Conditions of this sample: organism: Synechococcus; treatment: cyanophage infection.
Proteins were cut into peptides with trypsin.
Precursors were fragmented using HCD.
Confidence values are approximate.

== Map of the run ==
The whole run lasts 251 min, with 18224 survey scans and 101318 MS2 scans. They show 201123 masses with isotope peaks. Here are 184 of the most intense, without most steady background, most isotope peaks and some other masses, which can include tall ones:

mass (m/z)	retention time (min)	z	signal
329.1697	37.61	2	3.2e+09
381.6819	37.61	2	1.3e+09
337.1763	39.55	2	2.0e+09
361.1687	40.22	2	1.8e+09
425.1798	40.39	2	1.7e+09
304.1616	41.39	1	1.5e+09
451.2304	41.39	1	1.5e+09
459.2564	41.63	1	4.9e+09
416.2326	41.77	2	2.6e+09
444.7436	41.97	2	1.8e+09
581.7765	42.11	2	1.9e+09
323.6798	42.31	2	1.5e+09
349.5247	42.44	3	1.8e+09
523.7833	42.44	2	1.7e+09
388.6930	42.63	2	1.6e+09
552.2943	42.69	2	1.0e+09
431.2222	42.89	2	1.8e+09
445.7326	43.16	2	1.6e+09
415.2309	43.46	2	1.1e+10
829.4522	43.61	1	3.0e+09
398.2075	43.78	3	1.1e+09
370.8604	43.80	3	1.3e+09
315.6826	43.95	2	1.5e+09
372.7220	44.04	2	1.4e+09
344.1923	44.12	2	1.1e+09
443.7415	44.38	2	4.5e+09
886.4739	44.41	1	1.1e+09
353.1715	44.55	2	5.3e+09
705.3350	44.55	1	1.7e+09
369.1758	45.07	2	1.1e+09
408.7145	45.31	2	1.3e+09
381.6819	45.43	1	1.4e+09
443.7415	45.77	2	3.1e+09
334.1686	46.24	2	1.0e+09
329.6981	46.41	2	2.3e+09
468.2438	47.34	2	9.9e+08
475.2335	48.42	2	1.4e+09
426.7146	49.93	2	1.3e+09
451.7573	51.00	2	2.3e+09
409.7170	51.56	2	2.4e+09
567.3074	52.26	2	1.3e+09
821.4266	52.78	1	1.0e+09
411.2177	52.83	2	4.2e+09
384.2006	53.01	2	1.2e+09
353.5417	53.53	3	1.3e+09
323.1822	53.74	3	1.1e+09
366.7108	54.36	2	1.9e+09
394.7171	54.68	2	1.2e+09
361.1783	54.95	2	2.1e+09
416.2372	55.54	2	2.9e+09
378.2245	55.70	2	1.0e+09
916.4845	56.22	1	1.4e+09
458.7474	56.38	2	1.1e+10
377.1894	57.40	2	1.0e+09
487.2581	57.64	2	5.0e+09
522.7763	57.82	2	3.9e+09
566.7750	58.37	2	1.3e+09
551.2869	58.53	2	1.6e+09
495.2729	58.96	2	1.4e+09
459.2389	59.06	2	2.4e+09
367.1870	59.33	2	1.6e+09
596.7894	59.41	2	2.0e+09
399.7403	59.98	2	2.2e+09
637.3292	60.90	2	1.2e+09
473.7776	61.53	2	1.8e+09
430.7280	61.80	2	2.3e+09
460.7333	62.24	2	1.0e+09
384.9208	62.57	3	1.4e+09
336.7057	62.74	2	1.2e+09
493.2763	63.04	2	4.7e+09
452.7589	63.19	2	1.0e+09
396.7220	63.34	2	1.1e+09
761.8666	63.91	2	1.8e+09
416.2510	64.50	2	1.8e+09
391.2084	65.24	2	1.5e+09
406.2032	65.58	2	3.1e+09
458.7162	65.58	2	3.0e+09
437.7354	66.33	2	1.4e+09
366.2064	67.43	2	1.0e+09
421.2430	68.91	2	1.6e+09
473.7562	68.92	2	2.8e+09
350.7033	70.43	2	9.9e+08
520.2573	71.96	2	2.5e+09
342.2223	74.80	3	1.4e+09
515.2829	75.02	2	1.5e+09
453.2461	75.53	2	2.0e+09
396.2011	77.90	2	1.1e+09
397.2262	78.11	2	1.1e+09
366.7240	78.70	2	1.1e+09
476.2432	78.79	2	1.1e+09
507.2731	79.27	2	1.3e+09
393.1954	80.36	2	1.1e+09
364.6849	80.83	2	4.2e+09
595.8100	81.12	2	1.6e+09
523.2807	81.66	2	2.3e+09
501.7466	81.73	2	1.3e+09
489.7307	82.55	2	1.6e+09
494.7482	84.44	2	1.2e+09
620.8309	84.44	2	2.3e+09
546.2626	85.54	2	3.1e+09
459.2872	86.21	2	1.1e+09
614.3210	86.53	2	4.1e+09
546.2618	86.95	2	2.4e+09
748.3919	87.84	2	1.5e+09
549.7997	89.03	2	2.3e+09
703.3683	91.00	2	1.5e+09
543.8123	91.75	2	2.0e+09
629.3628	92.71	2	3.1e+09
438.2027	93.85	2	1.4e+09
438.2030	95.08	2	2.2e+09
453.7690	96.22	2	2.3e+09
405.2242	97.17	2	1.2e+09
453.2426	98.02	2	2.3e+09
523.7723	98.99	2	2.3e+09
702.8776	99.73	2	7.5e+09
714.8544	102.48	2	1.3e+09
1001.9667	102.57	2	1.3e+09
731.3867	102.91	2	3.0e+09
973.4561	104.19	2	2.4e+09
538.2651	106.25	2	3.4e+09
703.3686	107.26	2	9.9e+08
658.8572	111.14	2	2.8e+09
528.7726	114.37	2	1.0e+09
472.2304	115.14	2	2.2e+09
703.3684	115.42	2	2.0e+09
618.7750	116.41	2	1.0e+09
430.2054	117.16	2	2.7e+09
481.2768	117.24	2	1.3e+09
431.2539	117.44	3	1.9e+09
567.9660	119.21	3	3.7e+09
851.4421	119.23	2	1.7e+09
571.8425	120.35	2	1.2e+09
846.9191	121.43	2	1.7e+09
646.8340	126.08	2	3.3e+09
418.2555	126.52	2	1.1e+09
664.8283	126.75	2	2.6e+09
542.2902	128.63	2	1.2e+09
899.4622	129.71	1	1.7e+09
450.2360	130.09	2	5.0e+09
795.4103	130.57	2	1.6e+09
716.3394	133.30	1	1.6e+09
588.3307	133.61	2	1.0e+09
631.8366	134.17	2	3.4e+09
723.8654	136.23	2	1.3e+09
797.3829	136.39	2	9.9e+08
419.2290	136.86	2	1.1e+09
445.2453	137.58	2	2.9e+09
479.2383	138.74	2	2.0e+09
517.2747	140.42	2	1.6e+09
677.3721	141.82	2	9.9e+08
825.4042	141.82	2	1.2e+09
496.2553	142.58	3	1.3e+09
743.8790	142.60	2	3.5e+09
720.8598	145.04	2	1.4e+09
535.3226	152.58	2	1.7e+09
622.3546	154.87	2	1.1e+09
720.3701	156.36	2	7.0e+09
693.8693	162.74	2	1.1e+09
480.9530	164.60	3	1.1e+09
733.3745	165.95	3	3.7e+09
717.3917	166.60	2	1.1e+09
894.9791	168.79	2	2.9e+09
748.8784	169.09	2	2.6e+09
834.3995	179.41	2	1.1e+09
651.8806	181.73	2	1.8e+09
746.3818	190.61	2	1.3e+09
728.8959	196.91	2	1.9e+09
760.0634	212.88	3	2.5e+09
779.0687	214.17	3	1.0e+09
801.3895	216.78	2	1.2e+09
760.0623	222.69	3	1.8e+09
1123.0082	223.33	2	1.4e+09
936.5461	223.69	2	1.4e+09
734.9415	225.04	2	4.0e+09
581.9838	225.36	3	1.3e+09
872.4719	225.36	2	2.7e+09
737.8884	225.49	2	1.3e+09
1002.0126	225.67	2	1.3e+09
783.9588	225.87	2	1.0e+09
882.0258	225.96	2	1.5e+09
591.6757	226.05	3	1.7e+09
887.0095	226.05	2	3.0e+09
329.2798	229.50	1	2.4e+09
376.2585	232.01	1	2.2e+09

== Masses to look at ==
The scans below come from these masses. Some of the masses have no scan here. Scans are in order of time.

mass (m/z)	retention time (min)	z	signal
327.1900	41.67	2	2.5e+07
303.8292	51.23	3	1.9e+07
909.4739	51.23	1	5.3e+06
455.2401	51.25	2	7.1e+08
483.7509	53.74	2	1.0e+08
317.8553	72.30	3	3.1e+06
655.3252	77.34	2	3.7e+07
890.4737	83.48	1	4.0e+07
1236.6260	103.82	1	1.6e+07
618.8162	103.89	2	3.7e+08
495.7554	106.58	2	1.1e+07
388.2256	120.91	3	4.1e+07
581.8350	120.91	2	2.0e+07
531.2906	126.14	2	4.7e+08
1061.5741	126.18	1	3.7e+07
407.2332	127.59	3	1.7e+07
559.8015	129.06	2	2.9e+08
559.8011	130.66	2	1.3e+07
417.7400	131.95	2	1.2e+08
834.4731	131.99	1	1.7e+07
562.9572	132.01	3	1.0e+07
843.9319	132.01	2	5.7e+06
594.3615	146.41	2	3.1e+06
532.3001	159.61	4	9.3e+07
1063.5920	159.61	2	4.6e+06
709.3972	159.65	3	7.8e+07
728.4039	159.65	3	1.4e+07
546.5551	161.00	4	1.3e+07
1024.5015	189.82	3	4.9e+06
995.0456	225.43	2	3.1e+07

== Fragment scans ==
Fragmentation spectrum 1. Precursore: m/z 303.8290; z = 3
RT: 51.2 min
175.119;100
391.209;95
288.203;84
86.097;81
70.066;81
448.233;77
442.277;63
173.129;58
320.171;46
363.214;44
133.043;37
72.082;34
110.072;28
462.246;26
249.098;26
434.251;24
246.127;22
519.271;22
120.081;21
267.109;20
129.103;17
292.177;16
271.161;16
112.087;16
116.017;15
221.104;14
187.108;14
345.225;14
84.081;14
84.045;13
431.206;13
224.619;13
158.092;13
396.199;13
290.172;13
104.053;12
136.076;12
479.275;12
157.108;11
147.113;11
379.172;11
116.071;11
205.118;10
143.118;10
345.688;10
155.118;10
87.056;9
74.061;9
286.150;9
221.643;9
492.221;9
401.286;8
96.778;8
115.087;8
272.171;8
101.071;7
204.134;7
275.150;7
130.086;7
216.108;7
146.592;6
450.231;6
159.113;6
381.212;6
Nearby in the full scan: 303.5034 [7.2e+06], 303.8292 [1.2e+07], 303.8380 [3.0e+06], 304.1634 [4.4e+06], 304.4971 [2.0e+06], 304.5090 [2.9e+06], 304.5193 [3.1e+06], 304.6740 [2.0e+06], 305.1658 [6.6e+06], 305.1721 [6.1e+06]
What each peak is: 175.119 = y1 | 288.203 = y2 | 448.233 = y3 | 224.619 = y3^2 | 519.271 = y4 | 320.171 = b2 | 391.209 = b3 | 462.246 = b4 | 157.108 = y1-H2O | 158.092 = y1-NH3 | 431.206 = y3-NH3 | 216.108 = y3-NH3^2 | 292.177 = a2 | 363.214 = a3 | 434.251 = a4 | 86.097 = Imm-L/I | 112.087 = Imm-R-NH3 | 133.043 = Imm-C(cam) | 136.076 = Imm-Y
ID: RYAAC(+57.02)IR
Reliability: almost certain, 99%

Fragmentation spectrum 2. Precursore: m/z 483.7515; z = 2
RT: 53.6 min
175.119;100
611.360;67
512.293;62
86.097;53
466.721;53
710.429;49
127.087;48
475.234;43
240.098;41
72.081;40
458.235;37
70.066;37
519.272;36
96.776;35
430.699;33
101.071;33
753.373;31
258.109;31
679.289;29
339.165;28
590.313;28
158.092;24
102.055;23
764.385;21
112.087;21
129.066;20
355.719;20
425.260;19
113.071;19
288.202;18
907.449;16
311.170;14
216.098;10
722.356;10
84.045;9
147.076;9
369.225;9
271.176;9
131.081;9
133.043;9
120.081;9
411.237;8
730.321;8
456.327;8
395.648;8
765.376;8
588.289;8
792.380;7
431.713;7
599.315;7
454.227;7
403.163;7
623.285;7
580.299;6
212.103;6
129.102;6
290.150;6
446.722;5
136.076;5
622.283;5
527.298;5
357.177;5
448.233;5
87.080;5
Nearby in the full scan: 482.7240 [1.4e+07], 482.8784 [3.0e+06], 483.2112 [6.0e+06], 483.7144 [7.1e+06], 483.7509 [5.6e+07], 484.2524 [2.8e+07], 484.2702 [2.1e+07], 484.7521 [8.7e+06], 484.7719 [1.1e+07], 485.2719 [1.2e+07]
Relative to scan 1, the neutral mass is about 57.02 Da heavier. Shared peaks include that scan's y1 and y2. Moved by the same mass: that scan's b3 to 448.233, b4 to 519.272.
What each peak is: 175.119 = y1 | 288.202 = y2 | 590.313 = y5 | 753.373 = y6 | 448.233 = b3 | 519.272 = b4 | 679.289 = b5 | 792.380 = b6 | 158.092 = y1-NH3 | 271.176 = y2-NH3 | 764.385 = a6 | 475.234 = prec-NH3^2 | 86.097 = Imm-L/I | 112.087 = Imm-R-NH3 | 133.043 = Imm-C(cam) | 136.076 = Imm-Y
ID: (+57.02)-RYAAC(+57.02)IR
Reliability: highly likely, 90%

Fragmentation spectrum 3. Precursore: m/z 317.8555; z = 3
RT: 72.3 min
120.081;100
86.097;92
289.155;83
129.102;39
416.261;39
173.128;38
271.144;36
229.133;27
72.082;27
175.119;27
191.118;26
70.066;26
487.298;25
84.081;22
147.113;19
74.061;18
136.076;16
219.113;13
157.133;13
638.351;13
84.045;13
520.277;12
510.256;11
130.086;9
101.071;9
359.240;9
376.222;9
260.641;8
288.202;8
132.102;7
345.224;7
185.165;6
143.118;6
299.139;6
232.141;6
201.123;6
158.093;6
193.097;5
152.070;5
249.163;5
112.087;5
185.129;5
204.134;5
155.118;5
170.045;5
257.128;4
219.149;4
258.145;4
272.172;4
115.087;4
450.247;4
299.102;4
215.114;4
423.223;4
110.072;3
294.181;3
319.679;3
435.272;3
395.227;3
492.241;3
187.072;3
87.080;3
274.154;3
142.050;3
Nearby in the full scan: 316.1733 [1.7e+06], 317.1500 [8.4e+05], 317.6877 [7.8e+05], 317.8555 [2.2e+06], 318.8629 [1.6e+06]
What each peak is: 147.113 = y1 | 74.061 = y1^2 | 294.181 = y2 | 395.227 = y3 | 510.256 = y4 | 638.351 = y5 | 319.679 = y5^2 | 376.222 = y6^2 | 201.123 = b2 | 129.102 = y1-H2O | 130.086 = y1-NH3 | 492.241 = y4-H2O | 173.128 = a2 | 72.082 = Imm-V | 84.081 = Imm-K-NH3 | 86.097 = Imm-L/I | 120.081 = Imm-F
ID: TVLKDTFK
Reliability: almost certain, 99%

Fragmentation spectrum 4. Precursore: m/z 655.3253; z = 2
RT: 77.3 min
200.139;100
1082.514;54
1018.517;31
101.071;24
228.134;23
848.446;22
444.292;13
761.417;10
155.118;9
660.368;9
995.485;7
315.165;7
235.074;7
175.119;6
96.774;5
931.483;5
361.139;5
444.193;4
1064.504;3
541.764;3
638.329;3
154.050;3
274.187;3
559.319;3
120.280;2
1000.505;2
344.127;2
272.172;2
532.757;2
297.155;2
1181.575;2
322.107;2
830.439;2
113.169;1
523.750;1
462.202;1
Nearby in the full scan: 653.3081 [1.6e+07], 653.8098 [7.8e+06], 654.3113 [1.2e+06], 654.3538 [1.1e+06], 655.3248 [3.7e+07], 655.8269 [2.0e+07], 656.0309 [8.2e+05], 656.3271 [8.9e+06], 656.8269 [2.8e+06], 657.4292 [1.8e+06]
What each peak is: 175.119 = y1 | 274.187 = y2 | 444.292 = y4 | 559.319 = y5 | 660.368 = y6 | 761.417 = y7 | 848.446 = y8 | 995.485 = y9 | 1082.514 = y10 | 541.764 = y10^2 | 1181.575 = y11 | 228.134 = b2 | 315.165 = b3 | 462.202 = b4 | 830.439 = y8-H2O | 931.483 = y9-CH4SO | 1018.517 = y10-CH4SO | 1064.504 = y10-H2O | 532.757 = y10-H2O^2 | 297.155 = b3-H2O | 444.193 = b4-H2O | 101.071 = a1 | 200.139 = a2 | 235.074 = SM(+15.99) internal | 322.107 = SM(+15.99)S internal
ID: (+57.02)-AVSM(+15.99)STTDGLVR
Reliability: about even, 55%
Other possibilities: other, about even, 45%

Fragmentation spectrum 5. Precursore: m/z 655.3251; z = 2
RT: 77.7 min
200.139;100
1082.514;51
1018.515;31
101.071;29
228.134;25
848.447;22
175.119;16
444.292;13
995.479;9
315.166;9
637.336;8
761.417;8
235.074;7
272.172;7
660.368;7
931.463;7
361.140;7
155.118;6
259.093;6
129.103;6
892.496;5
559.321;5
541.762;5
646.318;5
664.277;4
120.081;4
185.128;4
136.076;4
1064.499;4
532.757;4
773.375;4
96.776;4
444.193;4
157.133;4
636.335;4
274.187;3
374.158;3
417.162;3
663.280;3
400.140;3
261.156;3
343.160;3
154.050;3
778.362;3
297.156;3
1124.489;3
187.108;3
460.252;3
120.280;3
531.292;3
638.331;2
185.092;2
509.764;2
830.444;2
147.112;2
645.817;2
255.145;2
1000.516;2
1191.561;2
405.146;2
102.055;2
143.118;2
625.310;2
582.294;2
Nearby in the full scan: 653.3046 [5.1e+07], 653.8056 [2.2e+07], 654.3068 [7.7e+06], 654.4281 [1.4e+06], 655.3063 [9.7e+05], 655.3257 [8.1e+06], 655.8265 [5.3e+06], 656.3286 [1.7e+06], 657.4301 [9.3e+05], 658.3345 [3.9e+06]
What each peak is: 175.119 = y1 | 274.187 = y2 | 444.292 = y4 | 559.321 = y5 | 660.368 = y6 | 761.417 = y7 | 848.447 = y8 | 995.479 = y9 | 1082.514 = y10 | 541.762 = y10^2 | 228.134 = b2 | 315.166 = b3 | 830.444 = y8-H2O | 1018.515 = y10-CH4SO | 1064.499 = y10-H2O | 509.764 = y10-CH4SO^2 | 532.757 = y10-H2O^2 | 582.294 = y11-H2O^2 | 297.156 = b3-H2O | 444.193 = b4-H2O | 101.071 = a1 | 200.139 = a2 | 646.318 = prec-H2O^2 | 187.108 = VS internal | 235.074 = SM(+15.99) internal
ID: (+57.02)-AVSM(+15.99)STTDGLVR
Reliability: about even, 50%
Other possibilities: other, about even, 50%

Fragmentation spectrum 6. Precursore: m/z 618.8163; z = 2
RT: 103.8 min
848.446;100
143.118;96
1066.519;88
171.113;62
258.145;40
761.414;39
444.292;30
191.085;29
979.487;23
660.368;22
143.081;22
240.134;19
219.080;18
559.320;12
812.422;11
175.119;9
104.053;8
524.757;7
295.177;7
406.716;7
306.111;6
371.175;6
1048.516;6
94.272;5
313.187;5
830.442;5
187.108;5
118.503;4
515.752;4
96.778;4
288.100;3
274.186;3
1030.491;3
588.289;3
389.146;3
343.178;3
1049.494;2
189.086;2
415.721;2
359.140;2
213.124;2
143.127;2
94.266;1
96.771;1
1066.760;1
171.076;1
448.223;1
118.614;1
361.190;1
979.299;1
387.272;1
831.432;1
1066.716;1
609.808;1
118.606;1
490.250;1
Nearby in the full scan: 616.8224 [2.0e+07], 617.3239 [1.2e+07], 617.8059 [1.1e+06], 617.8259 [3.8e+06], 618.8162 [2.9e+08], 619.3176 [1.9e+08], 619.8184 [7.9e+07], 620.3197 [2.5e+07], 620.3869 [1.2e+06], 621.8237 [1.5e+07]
What each peak is: 175.119 = y1 | 274.186 = y2 | 387.272 = y3 | 444.292 = y4 | 559.320 = y5 | 660.368 = y6 | 761.414 = y7 | 848.446 = y8 | 979.487 = y9 | 490.250 = y9^2 | 1066.519 = y10 | 171.113 = b2 | 258.145 = b3 | 830.442 = y8-H2O | 415.721 = y8-H2O^2 | 1048.516 = y10-H2O | 1049.494 = y10-NH3 | 524.757 = y10-H2O^2 | 240.134 = b3-H2O | 371.175 = b4-H2O | 143.118 = a2 | 609.808 = prec-H2O^2 | 171.076 = ST-H2O internal | 187.108 = VS internal | 189.086 = ST internal | 191.085 = SM-CO internal | 219.080 = SM internal | 288.100 = SMS-H2O internal | 306.111 = SMS internal | 104.053 = Imm-M
ID: AVSMSTTDGLVR
Reliability: almost certain, 99%

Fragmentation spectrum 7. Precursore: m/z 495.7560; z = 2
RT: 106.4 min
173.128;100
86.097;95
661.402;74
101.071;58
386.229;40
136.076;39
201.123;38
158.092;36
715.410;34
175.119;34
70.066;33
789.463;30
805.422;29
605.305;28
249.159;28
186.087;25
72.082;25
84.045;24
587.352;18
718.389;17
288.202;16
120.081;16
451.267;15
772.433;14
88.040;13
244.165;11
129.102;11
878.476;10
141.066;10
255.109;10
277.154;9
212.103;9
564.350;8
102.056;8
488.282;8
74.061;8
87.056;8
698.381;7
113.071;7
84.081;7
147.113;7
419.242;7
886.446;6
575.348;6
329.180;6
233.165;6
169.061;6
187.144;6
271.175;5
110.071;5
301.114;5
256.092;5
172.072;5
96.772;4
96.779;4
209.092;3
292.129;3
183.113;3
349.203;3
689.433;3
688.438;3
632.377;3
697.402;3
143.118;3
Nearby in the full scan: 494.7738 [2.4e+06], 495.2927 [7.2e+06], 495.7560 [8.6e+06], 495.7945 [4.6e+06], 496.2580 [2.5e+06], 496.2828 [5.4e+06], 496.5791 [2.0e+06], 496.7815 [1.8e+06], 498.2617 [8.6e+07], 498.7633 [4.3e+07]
What each peak is: 175.119 = y1 | 288.202 = y2 | 419.242 = y3 | 605.305 = y5 | 718.389 = y6 | 805.422 = y7 | 186.087 = b2 | 271.175 = y2-NH3 | 169.061 = b2-NH3 | 255.109 = b3-H2O | 256.092 = b3-NH3 | 87.056 = a1 | 158.092 = a2 | 329.180 = ASLG internal | 84.045 = Imm-E-H2O | 86.097 = Imm-L/I | 102.056 = Imm-E
ID: NASLGEMIR
Reliability: almost certain, 99%

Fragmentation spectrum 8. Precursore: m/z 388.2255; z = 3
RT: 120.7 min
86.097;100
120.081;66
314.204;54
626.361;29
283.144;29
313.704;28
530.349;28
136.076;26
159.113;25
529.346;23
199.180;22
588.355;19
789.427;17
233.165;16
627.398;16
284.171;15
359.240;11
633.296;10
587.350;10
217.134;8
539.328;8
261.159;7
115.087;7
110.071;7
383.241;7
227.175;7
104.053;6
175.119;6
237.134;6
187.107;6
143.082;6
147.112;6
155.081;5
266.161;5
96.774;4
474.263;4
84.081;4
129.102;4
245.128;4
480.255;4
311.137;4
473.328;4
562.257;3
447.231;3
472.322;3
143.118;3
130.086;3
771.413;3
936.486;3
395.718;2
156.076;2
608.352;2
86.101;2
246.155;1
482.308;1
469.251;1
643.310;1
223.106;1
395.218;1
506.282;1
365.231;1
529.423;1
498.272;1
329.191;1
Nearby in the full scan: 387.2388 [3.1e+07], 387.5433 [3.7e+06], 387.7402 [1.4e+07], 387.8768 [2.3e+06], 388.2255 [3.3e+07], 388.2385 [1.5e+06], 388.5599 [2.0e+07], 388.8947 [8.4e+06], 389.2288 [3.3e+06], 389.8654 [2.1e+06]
What each peak is: 147.112 = y1 | 284.171 = y2 | 383.241 = y3 | 482.308 = y4 | 539.328 = y5 | 626.361 = y6 | 789.427 = y7 | 395.218 = y7^2 | 936.486 = y8 | 227.175 = b2 | 129.102 = y1-H2O | 130.086 = y1-NH3 | 266.161 = y2-H2O | 365.231 = y3-H2O | 608.352 = y6-H2O | 771.413 = y7-H2O | 199.180 = a2 | 233.165 = LF-CO internal | 237.134 = VH internal | 261.159 = LF internal | 283.144 = FY-CO internal | 311.137 = FY internal | 84.081 = Imm-K-NH3 | 86.097 = Imm-L/I | 110.071 = Imm-H | 120.081 = Imm-F | 136.076 = Imm-Y
ID: ILFYSGVVHK
Reliability: almost certain, 99%

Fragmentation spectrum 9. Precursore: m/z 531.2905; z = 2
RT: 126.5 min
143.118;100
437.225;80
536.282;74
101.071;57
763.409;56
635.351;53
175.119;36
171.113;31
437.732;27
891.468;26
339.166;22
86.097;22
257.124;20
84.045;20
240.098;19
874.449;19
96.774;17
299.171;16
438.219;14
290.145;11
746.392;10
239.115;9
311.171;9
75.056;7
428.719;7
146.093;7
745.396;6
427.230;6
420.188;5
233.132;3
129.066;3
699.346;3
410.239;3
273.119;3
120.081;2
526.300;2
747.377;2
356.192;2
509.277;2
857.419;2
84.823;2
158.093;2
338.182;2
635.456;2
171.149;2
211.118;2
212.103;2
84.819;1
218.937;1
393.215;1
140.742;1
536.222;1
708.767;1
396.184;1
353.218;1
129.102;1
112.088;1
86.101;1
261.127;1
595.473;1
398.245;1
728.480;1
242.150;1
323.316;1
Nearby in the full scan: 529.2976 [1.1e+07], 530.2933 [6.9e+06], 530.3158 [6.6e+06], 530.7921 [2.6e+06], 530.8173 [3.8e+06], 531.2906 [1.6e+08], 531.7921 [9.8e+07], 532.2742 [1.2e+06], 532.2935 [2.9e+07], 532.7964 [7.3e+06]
What each peak is: 175.119 = y1 | 290.145 = y2 | 536.282 = y4 | 635.351 = y5 | 763.409 = y6 | 891.468 = y7 | 171.113 = b2 | 299.171 = b3 | 427.230 = b4 | 526.300 = b5 | 158.093 = y1-NH3 | 273.119 = y2-NH3 | 420.188 = y3-NH3 | 745.396 = y6-H2O | 874.449 = y7-NH3 | 509.277 = b5-NH3 | 143.118 = a2 | 242.150 = IQ internal | 257.124 = QQ internal | 356.192 = QQV internal | 84.045 = Imm-Q-NH3 | 86.097 = Imm-L/I | 101.071 = Imm-Q | 112.088 = Imm-R-NH3 | 120.081 = Imm-F
ID: GIQQVVFDR
Reliability: almost certain, 99%

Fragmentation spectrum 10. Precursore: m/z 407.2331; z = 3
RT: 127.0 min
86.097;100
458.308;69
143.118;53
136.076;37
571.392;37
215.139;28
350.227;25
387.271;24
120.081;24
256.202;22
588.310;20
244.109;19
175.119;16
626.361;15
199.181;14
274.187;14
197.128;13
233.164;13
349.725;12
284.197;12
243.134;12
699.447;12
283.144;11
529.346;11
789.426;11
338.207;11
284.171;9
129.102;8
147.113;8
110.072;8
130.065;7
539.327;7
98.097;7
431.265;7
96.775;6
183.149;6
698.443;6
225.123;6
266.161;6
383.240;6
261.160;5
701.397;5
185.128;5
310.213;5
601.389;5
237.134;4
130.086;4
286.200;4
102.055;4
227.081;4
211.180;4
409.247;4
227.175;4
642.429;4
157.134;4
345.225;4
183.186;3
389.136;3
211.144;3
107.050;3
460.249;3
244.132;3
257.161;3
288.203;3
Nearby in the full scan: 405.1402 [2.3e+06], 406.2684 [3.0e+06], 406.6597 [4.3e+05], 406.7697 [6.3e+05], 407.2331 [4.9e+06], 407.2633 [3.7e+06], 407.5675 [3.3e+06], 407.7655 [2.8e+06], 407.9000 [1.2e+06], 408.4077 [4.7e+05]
Relative to scan 8, this peptide measures about 57.02 Da heavier. The peaks in common include scan 8's y1, y2, y3, y5, y6 and y7. Moved by the same mass: that scan's b2 to 284.197.
What each peak is: 147.113 = y1 | 284.171 = y2 | 383.240 = y3 | 539.327 = y5 | 626.361 = y6 | 789.426 = y7 | 284.197 = b2 | 431.265 = b3 | 129.102 = y1-H2O | 130.086 = y1-NH3 | 266.161 = y2-H2O | 143.118 = a1 | 256.202 = a2 | 86.097 = Imm-L/I | 110.072 = Imm-H | 120.081 = Imm-F | 136.076 = Imm-Y
ID: (+57.02)-ILFYSGVVHK
Reliability: more likely than not, 65%
Other possibilities: other, less likely, 35%

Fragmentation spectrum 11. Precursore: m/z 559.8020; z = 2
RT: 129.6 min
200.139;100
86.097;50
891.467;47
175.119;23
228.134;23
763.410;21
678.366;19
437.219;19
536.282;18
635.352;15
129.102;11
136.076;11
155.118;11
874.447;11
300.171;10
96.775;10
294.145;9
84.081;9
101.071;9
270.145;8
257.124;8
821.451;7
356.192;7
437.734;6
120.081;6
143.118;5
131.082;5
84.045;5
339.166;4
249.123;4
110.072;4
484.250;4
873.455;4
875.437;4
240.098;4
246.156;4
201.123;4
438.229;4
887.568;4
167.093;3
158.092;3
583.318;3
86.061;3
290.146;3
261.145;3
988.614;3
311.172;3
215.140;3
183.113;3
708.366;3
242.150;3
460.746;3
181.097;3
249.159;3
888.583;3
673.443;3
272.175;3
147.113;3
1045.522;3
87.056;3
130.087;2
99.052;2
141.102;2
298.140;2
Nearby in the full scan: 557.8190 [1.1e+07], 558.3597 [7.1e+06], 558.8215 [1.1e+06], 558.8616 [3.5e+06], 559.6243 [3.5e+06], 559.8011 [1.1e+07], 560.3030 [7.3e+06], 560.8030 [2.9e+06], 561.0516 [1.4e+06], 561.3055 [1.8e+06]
Against scan 9, this peptide measures about 57.02 Da heavier. Shared peaks include that scan's y1, y2, y4, y5, y6 and y7. Shifted by that mass: that scan's b2 to 228.134, b3 to 356.192, b4 to 484.250, b5 to 583.318.
What each peak is: 175.119 = y1 | 290.146 = y2 | 437.219 = y3 | 536.282 = y4 | 635.352 = y5 | 763.410 = y6 | 891.467 = y7 | 228.134 = b2 | 356.192 = b3 | 484.250 = b4 | 583.318 = b5 | 158.092 = y1-NH3 | 873.455 = y7-H2O | 874.447 = y7-NH3 | 339.166 = b3-NH3 | 87.056 = a1 | 200.139 = a2 | 242.150 = IQ internal | 257.124 = QQ internal | 84.045 = Imm-Q-NH3 | 86.097 = Imm-L/I | 101.071 = Imm-Q | 120.081 = Imm-F
ID: (+57.02)-GIQQVVFDR
Reliability: more likely than not, 65%
Other possibilities: other, less likely, 35%

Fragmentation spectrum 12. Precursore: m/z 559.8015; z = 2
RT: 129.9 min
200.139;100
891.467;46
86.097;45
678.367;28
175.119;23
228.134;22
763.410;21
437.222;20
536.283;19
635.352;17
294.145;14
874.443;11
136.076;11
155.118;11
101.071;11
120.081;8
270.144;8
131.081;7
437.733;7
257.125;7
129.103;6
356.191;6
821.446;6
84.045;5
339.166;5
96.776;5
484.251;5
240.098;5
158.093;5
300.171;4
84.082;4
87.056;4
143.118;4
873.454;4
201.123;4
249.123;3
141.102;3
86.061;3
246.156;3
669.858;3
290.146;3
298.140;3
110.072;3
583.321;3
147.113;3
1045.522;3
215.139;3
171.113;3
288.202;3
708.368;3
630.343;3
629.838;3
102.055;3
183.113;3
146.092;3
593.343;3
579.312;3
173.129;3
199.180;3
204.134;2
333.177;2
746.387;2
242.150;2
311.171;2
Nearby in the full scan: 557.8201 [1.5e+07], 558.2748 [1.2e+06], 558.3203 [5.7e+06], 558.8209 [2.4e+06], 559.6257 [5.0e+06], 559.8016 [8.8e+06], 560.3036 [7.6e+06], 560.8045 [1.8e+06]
Relative to scan 9, the neutral mass is about 57.02 Da heavier. The peaks in common include that scan's y1, y2, y4, y5, y6 and y7. Shifted by that mass: that scan's b2 to 228.134, b3 to 356.191, b4 to 484.251, b5 to 583.321.
What each peak is: 175.119 = y1 | 290.146 = y2 | 536.283 = y4 | 635.352 = y5 | 763.410 = y6 | 891.467 = y7 | 228.134 = b2 | 356.191 = b3 | 484.251 = b4 | 583.321 = b5 | 158.093 = y1-NH3 | 746.387 = y6-NH3 | 873.454 = y7-H2O | 874.443 = y7-NH3 | 339.166 = b3-NH3 | 87.056 = a1 | 200.139 = a2 | 242.150 = IQ internal | 257.125 = QQ internal | 84.045 = Imm-Q-NH3 | 86.097 = Imm-L/I | 101.071 = Imm-Q | 120.081 = Imm-F
ID: (+57.02)-GIQQVVFDR
Reliability: more likely than not, 65%
Other possibilities: other, less likely, 35%

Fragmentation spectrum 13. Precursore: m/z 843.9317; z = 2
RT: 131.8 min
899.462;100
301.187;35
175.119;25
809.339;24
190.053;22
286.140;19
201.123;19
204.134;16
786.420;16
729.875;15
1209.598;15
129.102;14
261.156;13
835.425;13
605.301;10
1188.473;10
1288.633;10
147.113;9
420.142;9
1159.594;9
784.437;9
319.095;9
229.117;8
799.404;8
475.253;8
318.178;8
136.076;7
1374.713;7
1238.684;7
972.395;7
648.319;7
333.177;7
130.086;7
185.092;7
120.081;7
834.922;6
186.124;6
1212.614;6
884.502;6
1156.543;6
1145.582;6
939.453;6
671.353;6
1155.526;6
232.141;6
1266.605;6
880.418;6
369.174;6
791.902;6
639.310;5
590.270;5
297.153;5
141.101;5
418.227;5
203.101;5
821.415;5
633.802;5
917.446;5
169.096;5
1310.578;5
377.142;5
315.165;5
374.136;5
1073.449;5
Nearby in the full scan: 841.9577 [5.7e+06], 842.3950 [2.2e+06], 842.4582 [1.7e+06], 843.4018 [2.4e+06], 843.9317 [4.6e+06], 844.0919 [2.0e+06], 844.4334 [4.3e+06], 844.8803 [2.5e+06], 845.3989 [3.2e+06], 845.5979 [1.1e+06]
What each peak is: 147.113 = y1 | 333.177 = y2 | 475.253 = y4 | 590.270 = y5 | 917.446 = y8 | 1159.594 = y10 | 1288.633 = y11 | 729.875 = y13^2 | 786.420 = y14^2 | 229.117 = b2 | 286.140 = b3 | 1212.614 = b11 | 129.102 = y1-H2O | 130.086 = y1-NH3 | 315.165 = y2-H2O | 899.462 = y8-H2O | 1266.605 = b12-NH3 | 633.802 = b12-NH3^2 | 201.123 = a2 | 834.922 = prec-H2O^2 | 835.425 = prec-NH3^2
ID: DLGLENKDVLDAAE(+57.02)K
Reliability: more likely than not, 70%
Other possibilities: other, less likely, 30%

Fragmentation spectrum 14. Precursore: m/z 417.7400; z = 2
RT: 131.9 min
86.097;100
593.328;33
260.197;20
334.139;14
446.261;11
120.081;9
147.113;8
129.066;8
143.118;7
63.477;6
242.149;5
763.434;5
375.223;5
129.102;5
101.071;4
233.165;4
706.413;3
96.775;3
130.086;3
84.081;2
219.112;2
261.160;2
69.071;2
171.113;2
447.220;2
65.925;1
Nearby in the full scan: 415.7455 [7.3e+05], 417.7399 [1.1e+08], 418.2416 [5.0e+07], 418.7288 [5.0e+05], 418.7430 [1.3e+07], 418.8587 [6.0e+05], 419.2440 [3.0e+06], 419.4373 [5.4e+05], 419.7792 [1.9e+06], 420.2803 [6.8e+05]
What each peak is: 147.113 = y1 | 260.197 = y2 | 375.223 = y3 | 446.261 = y4 | 593.328 = y5 | 706.413 = y6 | 763.434 = y7 | 129.066 = b2 | 242.149 = b3 | 129.102 = y1-H2O | 130.086 = y1-NH3 | 101.071 = a2 | 143.118 = GI-CO internal | 171.113 = GI internal | 219.112 = FA internal | 233.165 = IF-CO internal | 261.160 = IF internal | 334.139 = FAD internal | 447.220 = IFAD internal | 84.081 = Imm-K-NH3 | 86.097 = Imm-L/I | 120.081 = Imm-F
ID: AGIFADLK
Reliability: almost certain, 99%

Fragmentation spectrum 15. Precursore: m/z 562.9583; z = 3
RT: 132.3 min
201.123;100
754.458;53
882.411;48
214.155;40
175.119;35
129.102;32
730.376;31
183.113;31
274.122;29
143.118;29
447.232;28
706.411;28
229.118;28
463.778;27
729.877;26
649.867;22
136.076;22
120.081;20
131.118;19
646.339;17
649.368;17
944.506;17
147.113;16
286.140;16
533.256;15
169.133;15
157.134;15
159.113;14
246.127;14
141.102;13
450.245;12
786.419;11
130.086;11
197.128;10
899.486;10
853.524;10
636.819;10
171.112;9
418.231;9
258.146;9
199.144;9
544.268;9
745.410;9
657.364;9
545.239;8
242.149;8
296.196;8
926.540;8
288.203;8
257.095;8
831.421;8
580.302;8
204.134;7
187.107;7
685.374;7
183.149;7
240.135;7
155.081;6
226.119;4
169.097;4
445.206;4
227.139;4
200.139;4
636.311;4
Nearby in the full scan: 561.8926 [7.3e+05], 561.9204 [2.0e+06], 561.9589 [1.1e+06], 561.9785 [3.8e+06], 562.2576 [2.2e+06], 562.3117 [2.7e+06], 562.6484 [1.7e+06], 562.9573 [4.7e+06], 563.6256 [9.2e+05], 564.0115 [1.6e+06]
What each peak is: 147.113 = y1 | 418.231 = y4 | 533.256 = y5 | 646.339 = y6 | 745.410 = y7 | 580.302 = y10^2 | 729.877 = y13^2 | 786.419 = y14^2 | 229.118 = b2 | 286.140 = b3 | 129.102 = y1-H2O | 130.086 = y1-NH3 | 636.311 = y11-NH3^2 | 201.123 = a2 | 258.146 = a3 | 730.376 = y13^2+i
ID: DLGLENK(+57.02)DVLDAAEK
Reliability: about even, 40%
Other possibilities: DLGLENKD(+57.02)VLDAAEK, less likely, 30%; other, less likely, 30%

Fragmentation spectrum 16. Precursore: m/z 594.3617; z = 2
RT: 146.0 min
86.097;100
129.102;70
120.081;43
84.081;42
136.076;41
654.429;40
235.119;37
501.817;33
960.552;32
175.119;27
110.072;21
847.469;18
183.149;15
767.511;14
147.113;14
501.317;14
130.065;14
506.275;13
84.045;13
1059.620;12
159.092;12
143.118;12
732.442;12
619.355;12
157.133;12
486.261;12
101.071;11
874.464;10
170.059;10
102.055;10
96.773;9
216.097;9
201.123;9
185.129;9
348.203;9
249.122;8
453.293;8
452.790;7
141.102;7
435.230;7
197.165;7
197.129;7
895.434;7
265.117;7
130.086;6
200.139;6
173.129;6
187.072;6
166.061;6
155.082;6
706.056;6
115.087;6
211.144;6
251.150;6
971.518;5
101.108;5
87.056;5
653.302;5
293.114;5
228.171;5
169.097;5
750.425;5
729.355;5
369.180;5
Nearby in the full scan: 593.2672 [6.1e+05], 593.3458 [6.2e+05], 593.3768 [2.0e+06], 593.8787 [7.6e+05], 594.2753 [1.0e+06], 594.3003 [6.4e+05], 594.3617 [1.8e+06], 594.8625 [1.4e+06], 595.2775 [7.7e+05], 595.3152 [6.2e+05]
What each peak is: 175.119 = y1 | 506.275 = y4 | 619.355 = y5 | 732.442 = y6 | 847.469 = y7 | 960.552 = y8 | 1059.620 = y9 | 228.171 = b2 | 211.144 = b2-NH3 | 101.108 = a1 | 84.081 = Imm-K-NH3 | 86.097 = Imm-L/I | 136.076 = Imm-Y
ID: KVIDLLAPYR
Reliability: almost certain, 99%

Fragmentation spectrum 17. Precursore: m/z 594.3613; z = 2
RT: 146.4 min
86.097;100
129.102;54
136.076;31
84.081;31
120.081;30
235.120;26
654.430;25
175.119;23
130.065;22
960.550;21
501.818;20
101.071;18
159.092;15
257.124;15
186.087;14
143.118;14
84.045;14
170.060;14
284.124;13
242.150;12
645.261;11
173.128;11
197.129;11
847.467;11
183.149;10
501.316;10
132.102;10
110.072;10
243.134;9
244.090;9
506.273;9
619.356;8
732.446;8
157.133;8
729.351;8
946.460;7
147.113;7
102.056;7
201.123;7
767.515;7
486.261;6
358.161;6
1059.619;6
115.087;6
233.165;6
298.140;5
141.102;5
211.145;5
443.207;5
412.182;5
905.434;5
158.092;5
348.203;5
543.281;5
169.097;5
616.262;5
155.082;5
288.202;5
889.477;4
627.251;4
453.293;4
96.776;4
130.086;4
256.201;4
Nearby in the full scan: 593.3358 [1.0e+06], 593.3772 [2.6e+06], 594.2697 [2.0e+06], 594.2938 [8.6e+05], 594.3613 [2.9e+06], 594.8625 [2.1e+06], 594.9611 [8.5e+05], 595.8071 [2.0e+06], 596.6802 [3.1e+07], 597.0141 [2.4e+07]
The same precursor as scan 16 and at about the same time. Recurring here: scan 16's y1, y4, y5, y6, y7, y8 and y9.
What each peak is: 175.119 = y1 | 506.273 = y4 | 619.356 = y5 | 732.446 = y6 | 847.467 = y7 | 960.550 = y8 | 1059.619 = y9 | 158.092 = y1-NH3 | 211.145 = b2-NH3 | 84.081 = Imm-K-NH3 | 86.097 = Imm-L/I | 136.076 = Imm-Y
ID: KVIDLLAPYR
Reliability: almost certain, 99%

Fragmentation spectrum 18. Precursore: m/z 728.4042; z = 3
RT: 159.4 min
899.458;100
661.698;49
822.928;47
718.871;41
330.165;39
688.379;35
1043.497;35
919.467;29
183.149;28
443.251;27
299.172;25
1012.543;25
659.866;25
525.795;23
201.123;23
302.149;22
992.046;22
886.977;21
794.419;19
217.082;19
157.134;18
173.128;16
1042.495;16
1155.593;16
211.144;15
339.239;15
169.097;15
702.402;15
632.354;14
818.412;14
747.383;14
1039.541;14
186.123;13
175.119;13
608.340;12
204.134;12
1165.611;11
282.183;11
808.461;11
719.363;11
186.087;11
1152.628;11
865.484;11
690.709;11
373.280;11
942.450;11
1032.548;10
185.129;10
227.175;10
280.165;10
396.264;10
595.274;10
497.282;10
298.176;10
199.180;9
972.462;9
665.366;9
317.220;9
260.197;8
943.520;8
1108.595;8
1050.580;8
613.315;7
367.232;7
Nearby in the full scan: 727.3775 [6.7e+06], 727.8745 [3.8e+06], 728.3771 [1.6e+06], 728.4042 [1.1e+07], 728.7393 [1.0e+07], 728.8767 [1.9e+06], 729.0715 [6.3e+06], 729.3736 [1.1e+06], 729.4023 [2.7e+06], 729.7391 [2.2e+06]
What each peak is: 260.197 = y2 | 373.280 = y3 | 702.402 = y6 | 1050.580 = y8 | 525.795 = y8^2 | 1165.611 = y9 | 688.379 = y11^2 | 822.928 = y14^2 | 886.977 = y15^2 | 943.520 = y16^2 | 992.046 = y17^2 | 661.698 = y17^3 | 690.709 = y18^3 | 201.123 = b2 | 298.176 = b3 | 808.461 = b8 | 280.165 = b3-H2O | 173.128 = a2 | 339.239 = PIK internal | 396.264 = IKPG internal | 595.274 = PGDPID internal | 608.340 = PIKPGD internal
ID: LSPIKPGDPIDYK(+57.02)DVDLLK
Reliability: more likely than not, 65%
Other possibilities: other, less likely, 35%

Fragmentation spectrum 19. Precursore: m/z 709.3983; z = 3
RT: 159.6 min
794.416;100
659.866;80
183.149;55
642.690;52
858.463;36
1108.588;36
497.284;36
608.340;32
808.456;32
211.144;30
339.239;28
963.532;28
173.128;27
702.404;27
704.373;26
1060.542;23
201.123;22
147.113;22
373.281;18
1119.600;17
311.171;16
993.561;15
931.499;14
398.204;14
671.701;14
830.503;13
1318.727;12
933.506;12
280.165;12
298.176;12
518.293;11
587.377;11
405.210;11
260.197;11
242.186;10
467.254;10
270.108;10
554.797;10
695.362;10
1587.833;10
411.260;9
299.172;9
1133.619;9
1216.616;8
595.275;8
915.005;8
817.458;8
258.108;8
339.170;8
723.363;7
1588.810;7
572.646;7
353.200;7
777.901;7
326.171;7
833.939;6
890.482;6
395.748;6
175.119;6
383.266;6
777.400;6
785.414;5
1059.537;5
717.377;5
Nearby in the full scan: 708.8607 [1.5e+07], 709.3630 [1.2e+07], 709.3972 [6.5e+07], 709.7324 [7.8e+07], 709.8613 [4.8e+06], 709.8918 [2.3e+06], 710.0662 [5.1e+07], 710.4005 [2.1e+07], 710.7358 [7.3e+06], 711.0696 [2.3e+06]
What each peak is: 147.113 = y1 | 260.197 = y2 | 373.281 = y3 | 587.377 = y5 | 702.404 = y6 | 830.503 = y7 | 993.561 = y8 | 497.284 = y8^2 | 1108.588 = y9 | 554.797 = y9^2 | 1318.727 = y11 | 659.866 = y11^2 | 717.377 = y12^2 | 1587.833 = y14 | 794.416 = y14^2 | 858.463 = y15^2 | 915.005 = y16^2 | 963.532 = y17^2 | 642.690 = y17^3 | 671.701 = y18^3 | 201.123 = b2 | 298.176 = b3 | 411.260 = b4 | 808.456 = b8 | 1133.619 = b11 | 242.186 = y2-H2O | 785.414 = y14-H2O^2 | 280.165 = b3-H2O | 704.373 = b13-NH3^2 | 173.128 = a2 | 383.266 = a4 | 183.149 = PI-CO internal | 211.144 = PI internal | 270.108 = PGD internal | 326.171 = DPI internal | 339.239 = PIK internal | 398.204 = KPGD internal | 595.275 = PGDPID internal | 608.340 = PIKPGD internal
ID: LSPIKPGDPIDYKDVDLLK
Reliability: almost certain, 99%

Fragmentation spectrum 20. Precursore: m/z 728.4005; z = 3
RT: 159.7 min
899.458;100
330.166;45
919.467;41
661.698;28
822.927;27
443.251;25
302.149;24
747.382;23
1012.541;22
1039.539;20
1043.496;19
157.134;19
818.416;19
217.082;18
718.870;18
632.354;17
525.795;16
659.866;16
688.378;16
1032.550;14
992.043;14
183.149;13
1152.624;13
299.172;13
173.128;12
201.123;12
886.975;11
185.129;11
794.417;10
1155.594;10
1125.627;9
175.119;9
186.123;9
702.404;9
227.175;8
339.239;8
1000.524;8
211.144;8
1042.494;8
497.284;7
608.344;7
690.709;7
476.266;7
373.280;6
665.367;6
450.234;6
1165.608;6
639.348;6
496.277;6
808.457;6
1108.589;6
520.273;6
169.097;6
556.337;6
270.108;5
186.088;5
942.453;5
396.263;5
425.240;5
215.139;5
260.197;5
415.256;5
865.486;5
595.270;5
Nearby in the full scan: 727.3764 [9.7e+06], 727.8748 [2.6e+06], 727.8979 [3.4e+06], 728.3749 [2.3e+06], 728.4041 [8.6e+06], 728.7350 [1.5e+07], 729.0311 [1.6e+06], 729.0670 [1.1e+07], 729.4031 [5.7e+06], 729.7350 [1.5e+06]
What each peak is: 260.197 = y2 | 373.280 = y3 | 702.404 = y6 | 525.795 = y8^2 | 1165.608 = y9 | 688.378 = y11^2 | 822.927 = y14^2 | 886.975 = y15^2 | 992.043 = y17^2 | 661.698 = y17^3 | 690.709 = y18^3 | 201.123 = b2 | 808.457 = b8 | 173.128 = a2
ID: LSPIKPGDPIDYK(+57.02)DVDLLK
Reliability: less likely, 30%
Other possibilities: LSPIKPGDPID(+57.02)YKDVDLLK, less likely, 25%; LSPIKPGD(+57.02)PIDYKDVDLLK, less likely, 10%; LSPIK(+57.02)PGDPIDYKDVDLLK, less likely, 5%; other, less likely, 30%

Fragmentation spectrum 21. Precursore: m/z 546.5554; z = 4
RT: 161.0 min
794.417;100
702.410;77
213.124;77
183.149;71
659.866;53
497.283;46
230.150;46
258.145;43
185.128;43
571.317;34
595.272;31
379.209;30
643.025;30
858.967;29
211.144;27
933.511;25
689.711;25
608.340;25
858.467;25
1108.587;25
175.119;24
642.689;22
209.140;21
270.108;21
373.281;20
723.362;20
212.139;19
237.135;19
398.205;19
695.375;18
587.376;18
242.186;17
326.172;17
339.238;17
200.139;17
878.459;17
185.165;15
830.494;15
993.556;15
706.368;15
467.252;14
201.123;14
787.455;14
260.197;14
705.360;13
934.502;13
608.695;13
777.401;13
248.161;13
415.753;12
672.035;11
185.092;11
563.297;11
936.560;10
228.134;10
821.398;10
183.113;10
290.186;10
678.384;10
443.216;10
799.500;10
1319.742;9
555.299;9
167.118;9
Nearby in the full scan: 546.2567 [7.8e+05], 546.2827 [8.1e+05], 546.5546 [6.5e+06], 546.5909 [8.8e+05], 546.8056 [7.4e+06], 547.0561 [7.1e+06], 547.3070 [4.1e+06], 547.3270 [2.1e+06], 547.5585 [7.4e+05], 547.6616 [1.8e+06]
What each peak is: 260.197 = y2 | 373.281 = y3 | 587.376 = y5 | 702.410 = y6 | 830.494 = y7 | 415.753 = y7^2 | 993.556 = y8 | 497.283 = y8^2 | 1108.587 = y9 | 659.866 = y11^2 | 794.417 = y14^2 | 858.467 = y15^2 | 642.689 = y17^3 | 258.145 = b2 | 242.186 = y2-H2O | 230.150 = a2 | 270.108 = PGD internal | 326.172 = DPI internal | 339.238 = PIK internal | 398.205 = KPGD internal | 443.216 = DVDL internal | 595.272 = PGDPID internal | 608.340 = PIKPGD internal | 643.025 = y17^3+i | 858.967 = y15^2+i
ID: (+57.02)-LSPIKPGDPIDYKDVDLLK
Reliability: about even, 40%
Other possibilities: LSPIK(+57.02)PGDPIDYKDVDLLK, less likely, 10%; other, about even, 50%

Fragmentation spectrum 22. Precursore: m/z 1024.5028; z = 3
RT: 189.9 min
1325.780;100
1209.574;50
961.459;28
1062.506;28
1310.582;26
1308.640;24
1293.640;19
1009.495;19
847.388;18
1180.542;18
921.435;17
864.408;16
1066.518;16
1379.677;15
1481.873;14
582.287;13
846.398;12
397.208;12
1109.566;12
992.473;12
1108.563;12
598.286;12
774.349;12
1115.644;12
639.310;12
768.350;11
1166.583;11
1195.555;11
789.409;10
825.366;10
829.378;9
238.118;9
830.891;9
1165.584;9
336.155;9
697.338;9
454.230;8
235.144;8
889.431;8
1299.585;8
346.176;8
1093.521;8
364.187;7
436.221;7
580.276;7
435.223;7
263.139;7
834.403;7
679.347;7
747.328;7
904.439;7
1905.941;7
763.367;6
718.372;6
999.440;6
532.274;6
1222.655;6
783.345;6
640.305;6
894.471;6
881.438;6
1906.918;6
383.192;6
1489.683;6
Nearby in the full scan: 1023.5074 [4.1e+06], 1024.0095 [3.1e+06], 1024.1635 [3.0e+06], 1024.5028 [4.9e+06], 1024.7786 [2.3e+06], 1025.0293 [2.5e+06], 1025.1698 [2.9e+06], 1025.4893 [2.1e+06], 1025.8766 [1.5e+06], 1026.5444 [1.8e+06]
What each peak is: 263.139 = y2 | 364.187 = y3 | 1905.941 = y17 | 904.439 = b9 | 1166.583 = b11 | 346.176 = y3-H2O | 1066.518 = b20-NH3^2
ID: IAASMHGVHYVLHAPQGDTYADLLFTMI
Reliability: about even, 60%
Other possibilities: other, about even, 40%

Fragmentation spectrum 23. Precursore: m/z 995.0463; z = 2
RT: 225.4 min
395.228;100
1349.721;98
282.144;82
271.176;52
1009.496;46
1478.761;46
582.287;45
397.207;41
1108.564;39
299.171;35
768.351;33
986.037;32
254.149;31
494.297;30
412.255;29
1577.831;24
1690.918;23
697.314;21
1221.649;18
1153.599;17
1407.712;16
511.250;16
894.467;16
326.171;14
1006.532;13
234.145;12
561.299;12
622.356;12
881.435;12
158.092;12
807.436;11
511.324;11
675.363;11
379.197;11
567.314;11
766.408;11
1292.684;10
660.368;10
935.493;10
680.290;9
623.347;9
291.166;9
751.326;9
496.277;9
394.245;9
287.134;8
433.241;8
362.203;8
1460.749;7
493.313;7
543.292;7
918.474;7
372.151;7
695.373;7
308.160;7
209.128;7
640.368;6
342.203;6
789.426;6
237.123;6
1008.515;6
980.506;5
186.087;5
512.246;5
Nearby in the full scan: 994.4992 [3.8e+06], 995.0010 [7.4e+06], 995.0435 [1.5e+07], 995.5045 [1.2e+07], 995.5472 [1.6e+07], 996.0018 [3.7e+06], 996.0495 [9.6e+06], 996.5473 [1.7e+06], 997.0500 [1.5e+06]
What each peak is: no assignments
ID: not identified

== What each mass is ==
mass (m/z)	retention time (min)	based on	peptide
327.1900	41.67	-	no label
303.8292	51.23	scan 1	RYAAC(+57.02)IR
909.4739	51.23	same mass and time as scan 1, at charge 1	RYAAC(+57.02)IR
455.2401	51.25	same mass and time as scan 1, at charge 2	RYAAC(+57.02)IR
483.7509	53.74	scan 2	(+57.02)-RYAAC(+57.02)IR
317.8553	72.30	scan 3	TVLKDTFK
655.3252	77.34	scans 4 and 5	(+57.02)-AVSM(+15.99)STTDGLVR (uncertain)
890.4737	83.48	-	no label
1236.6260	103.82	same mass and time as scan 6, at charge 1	AVSMSTTDGLVR
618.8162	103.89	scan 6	AVSMSTTDGLVR
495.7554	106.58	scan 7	NASLGEMIR
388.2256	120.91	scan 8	ILFYSGVVHK
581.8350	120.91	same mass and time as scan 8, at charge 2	ILFYSGVVHK
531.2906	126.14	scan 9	GIQQVVFDR
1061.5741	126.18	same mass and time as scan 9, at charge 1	GIQQVVFDR
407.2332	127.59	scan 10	(+57.02)-ILFYSGVVHK (uncertain)
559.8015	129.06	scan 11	(+57.02)-GIQQVVFDR (uncertain)
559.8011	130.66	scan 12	(+57.02)-GIQQVVFDR (uncertain)
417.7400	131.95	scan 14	AGIFADLK
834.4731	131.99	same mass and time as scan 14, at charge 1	AGIFADLK
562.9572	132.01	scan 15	DLGLENK(+57.02)DVLDAAEK (only a guess)
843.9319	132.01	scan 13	DLGLENKDVLDAAE(+57.02)K (uncertain)
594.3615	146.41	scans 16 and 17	KVIDLLAPYR
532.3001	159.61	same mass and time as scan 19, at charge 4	LSPIKPGDPIDYKDVDLLK
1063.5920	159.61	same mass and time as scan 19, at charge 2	LSPIKPGDPIDYKDVDLLK
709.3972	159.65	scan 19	LSPIKPGDPIDYKDVDLLK
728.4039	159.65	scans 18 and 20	LSPIKPGDPIDYK(+57.02)DVDLLK (uncertain)
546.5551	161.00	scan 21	(+57.02)-LSPIKPGDPIDYKDVDLLK (only a guess)
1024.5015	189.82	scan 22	IAASMHGVHYVLHAPQGDTYADLLFTMI (uncertain)
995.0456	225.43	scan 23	no label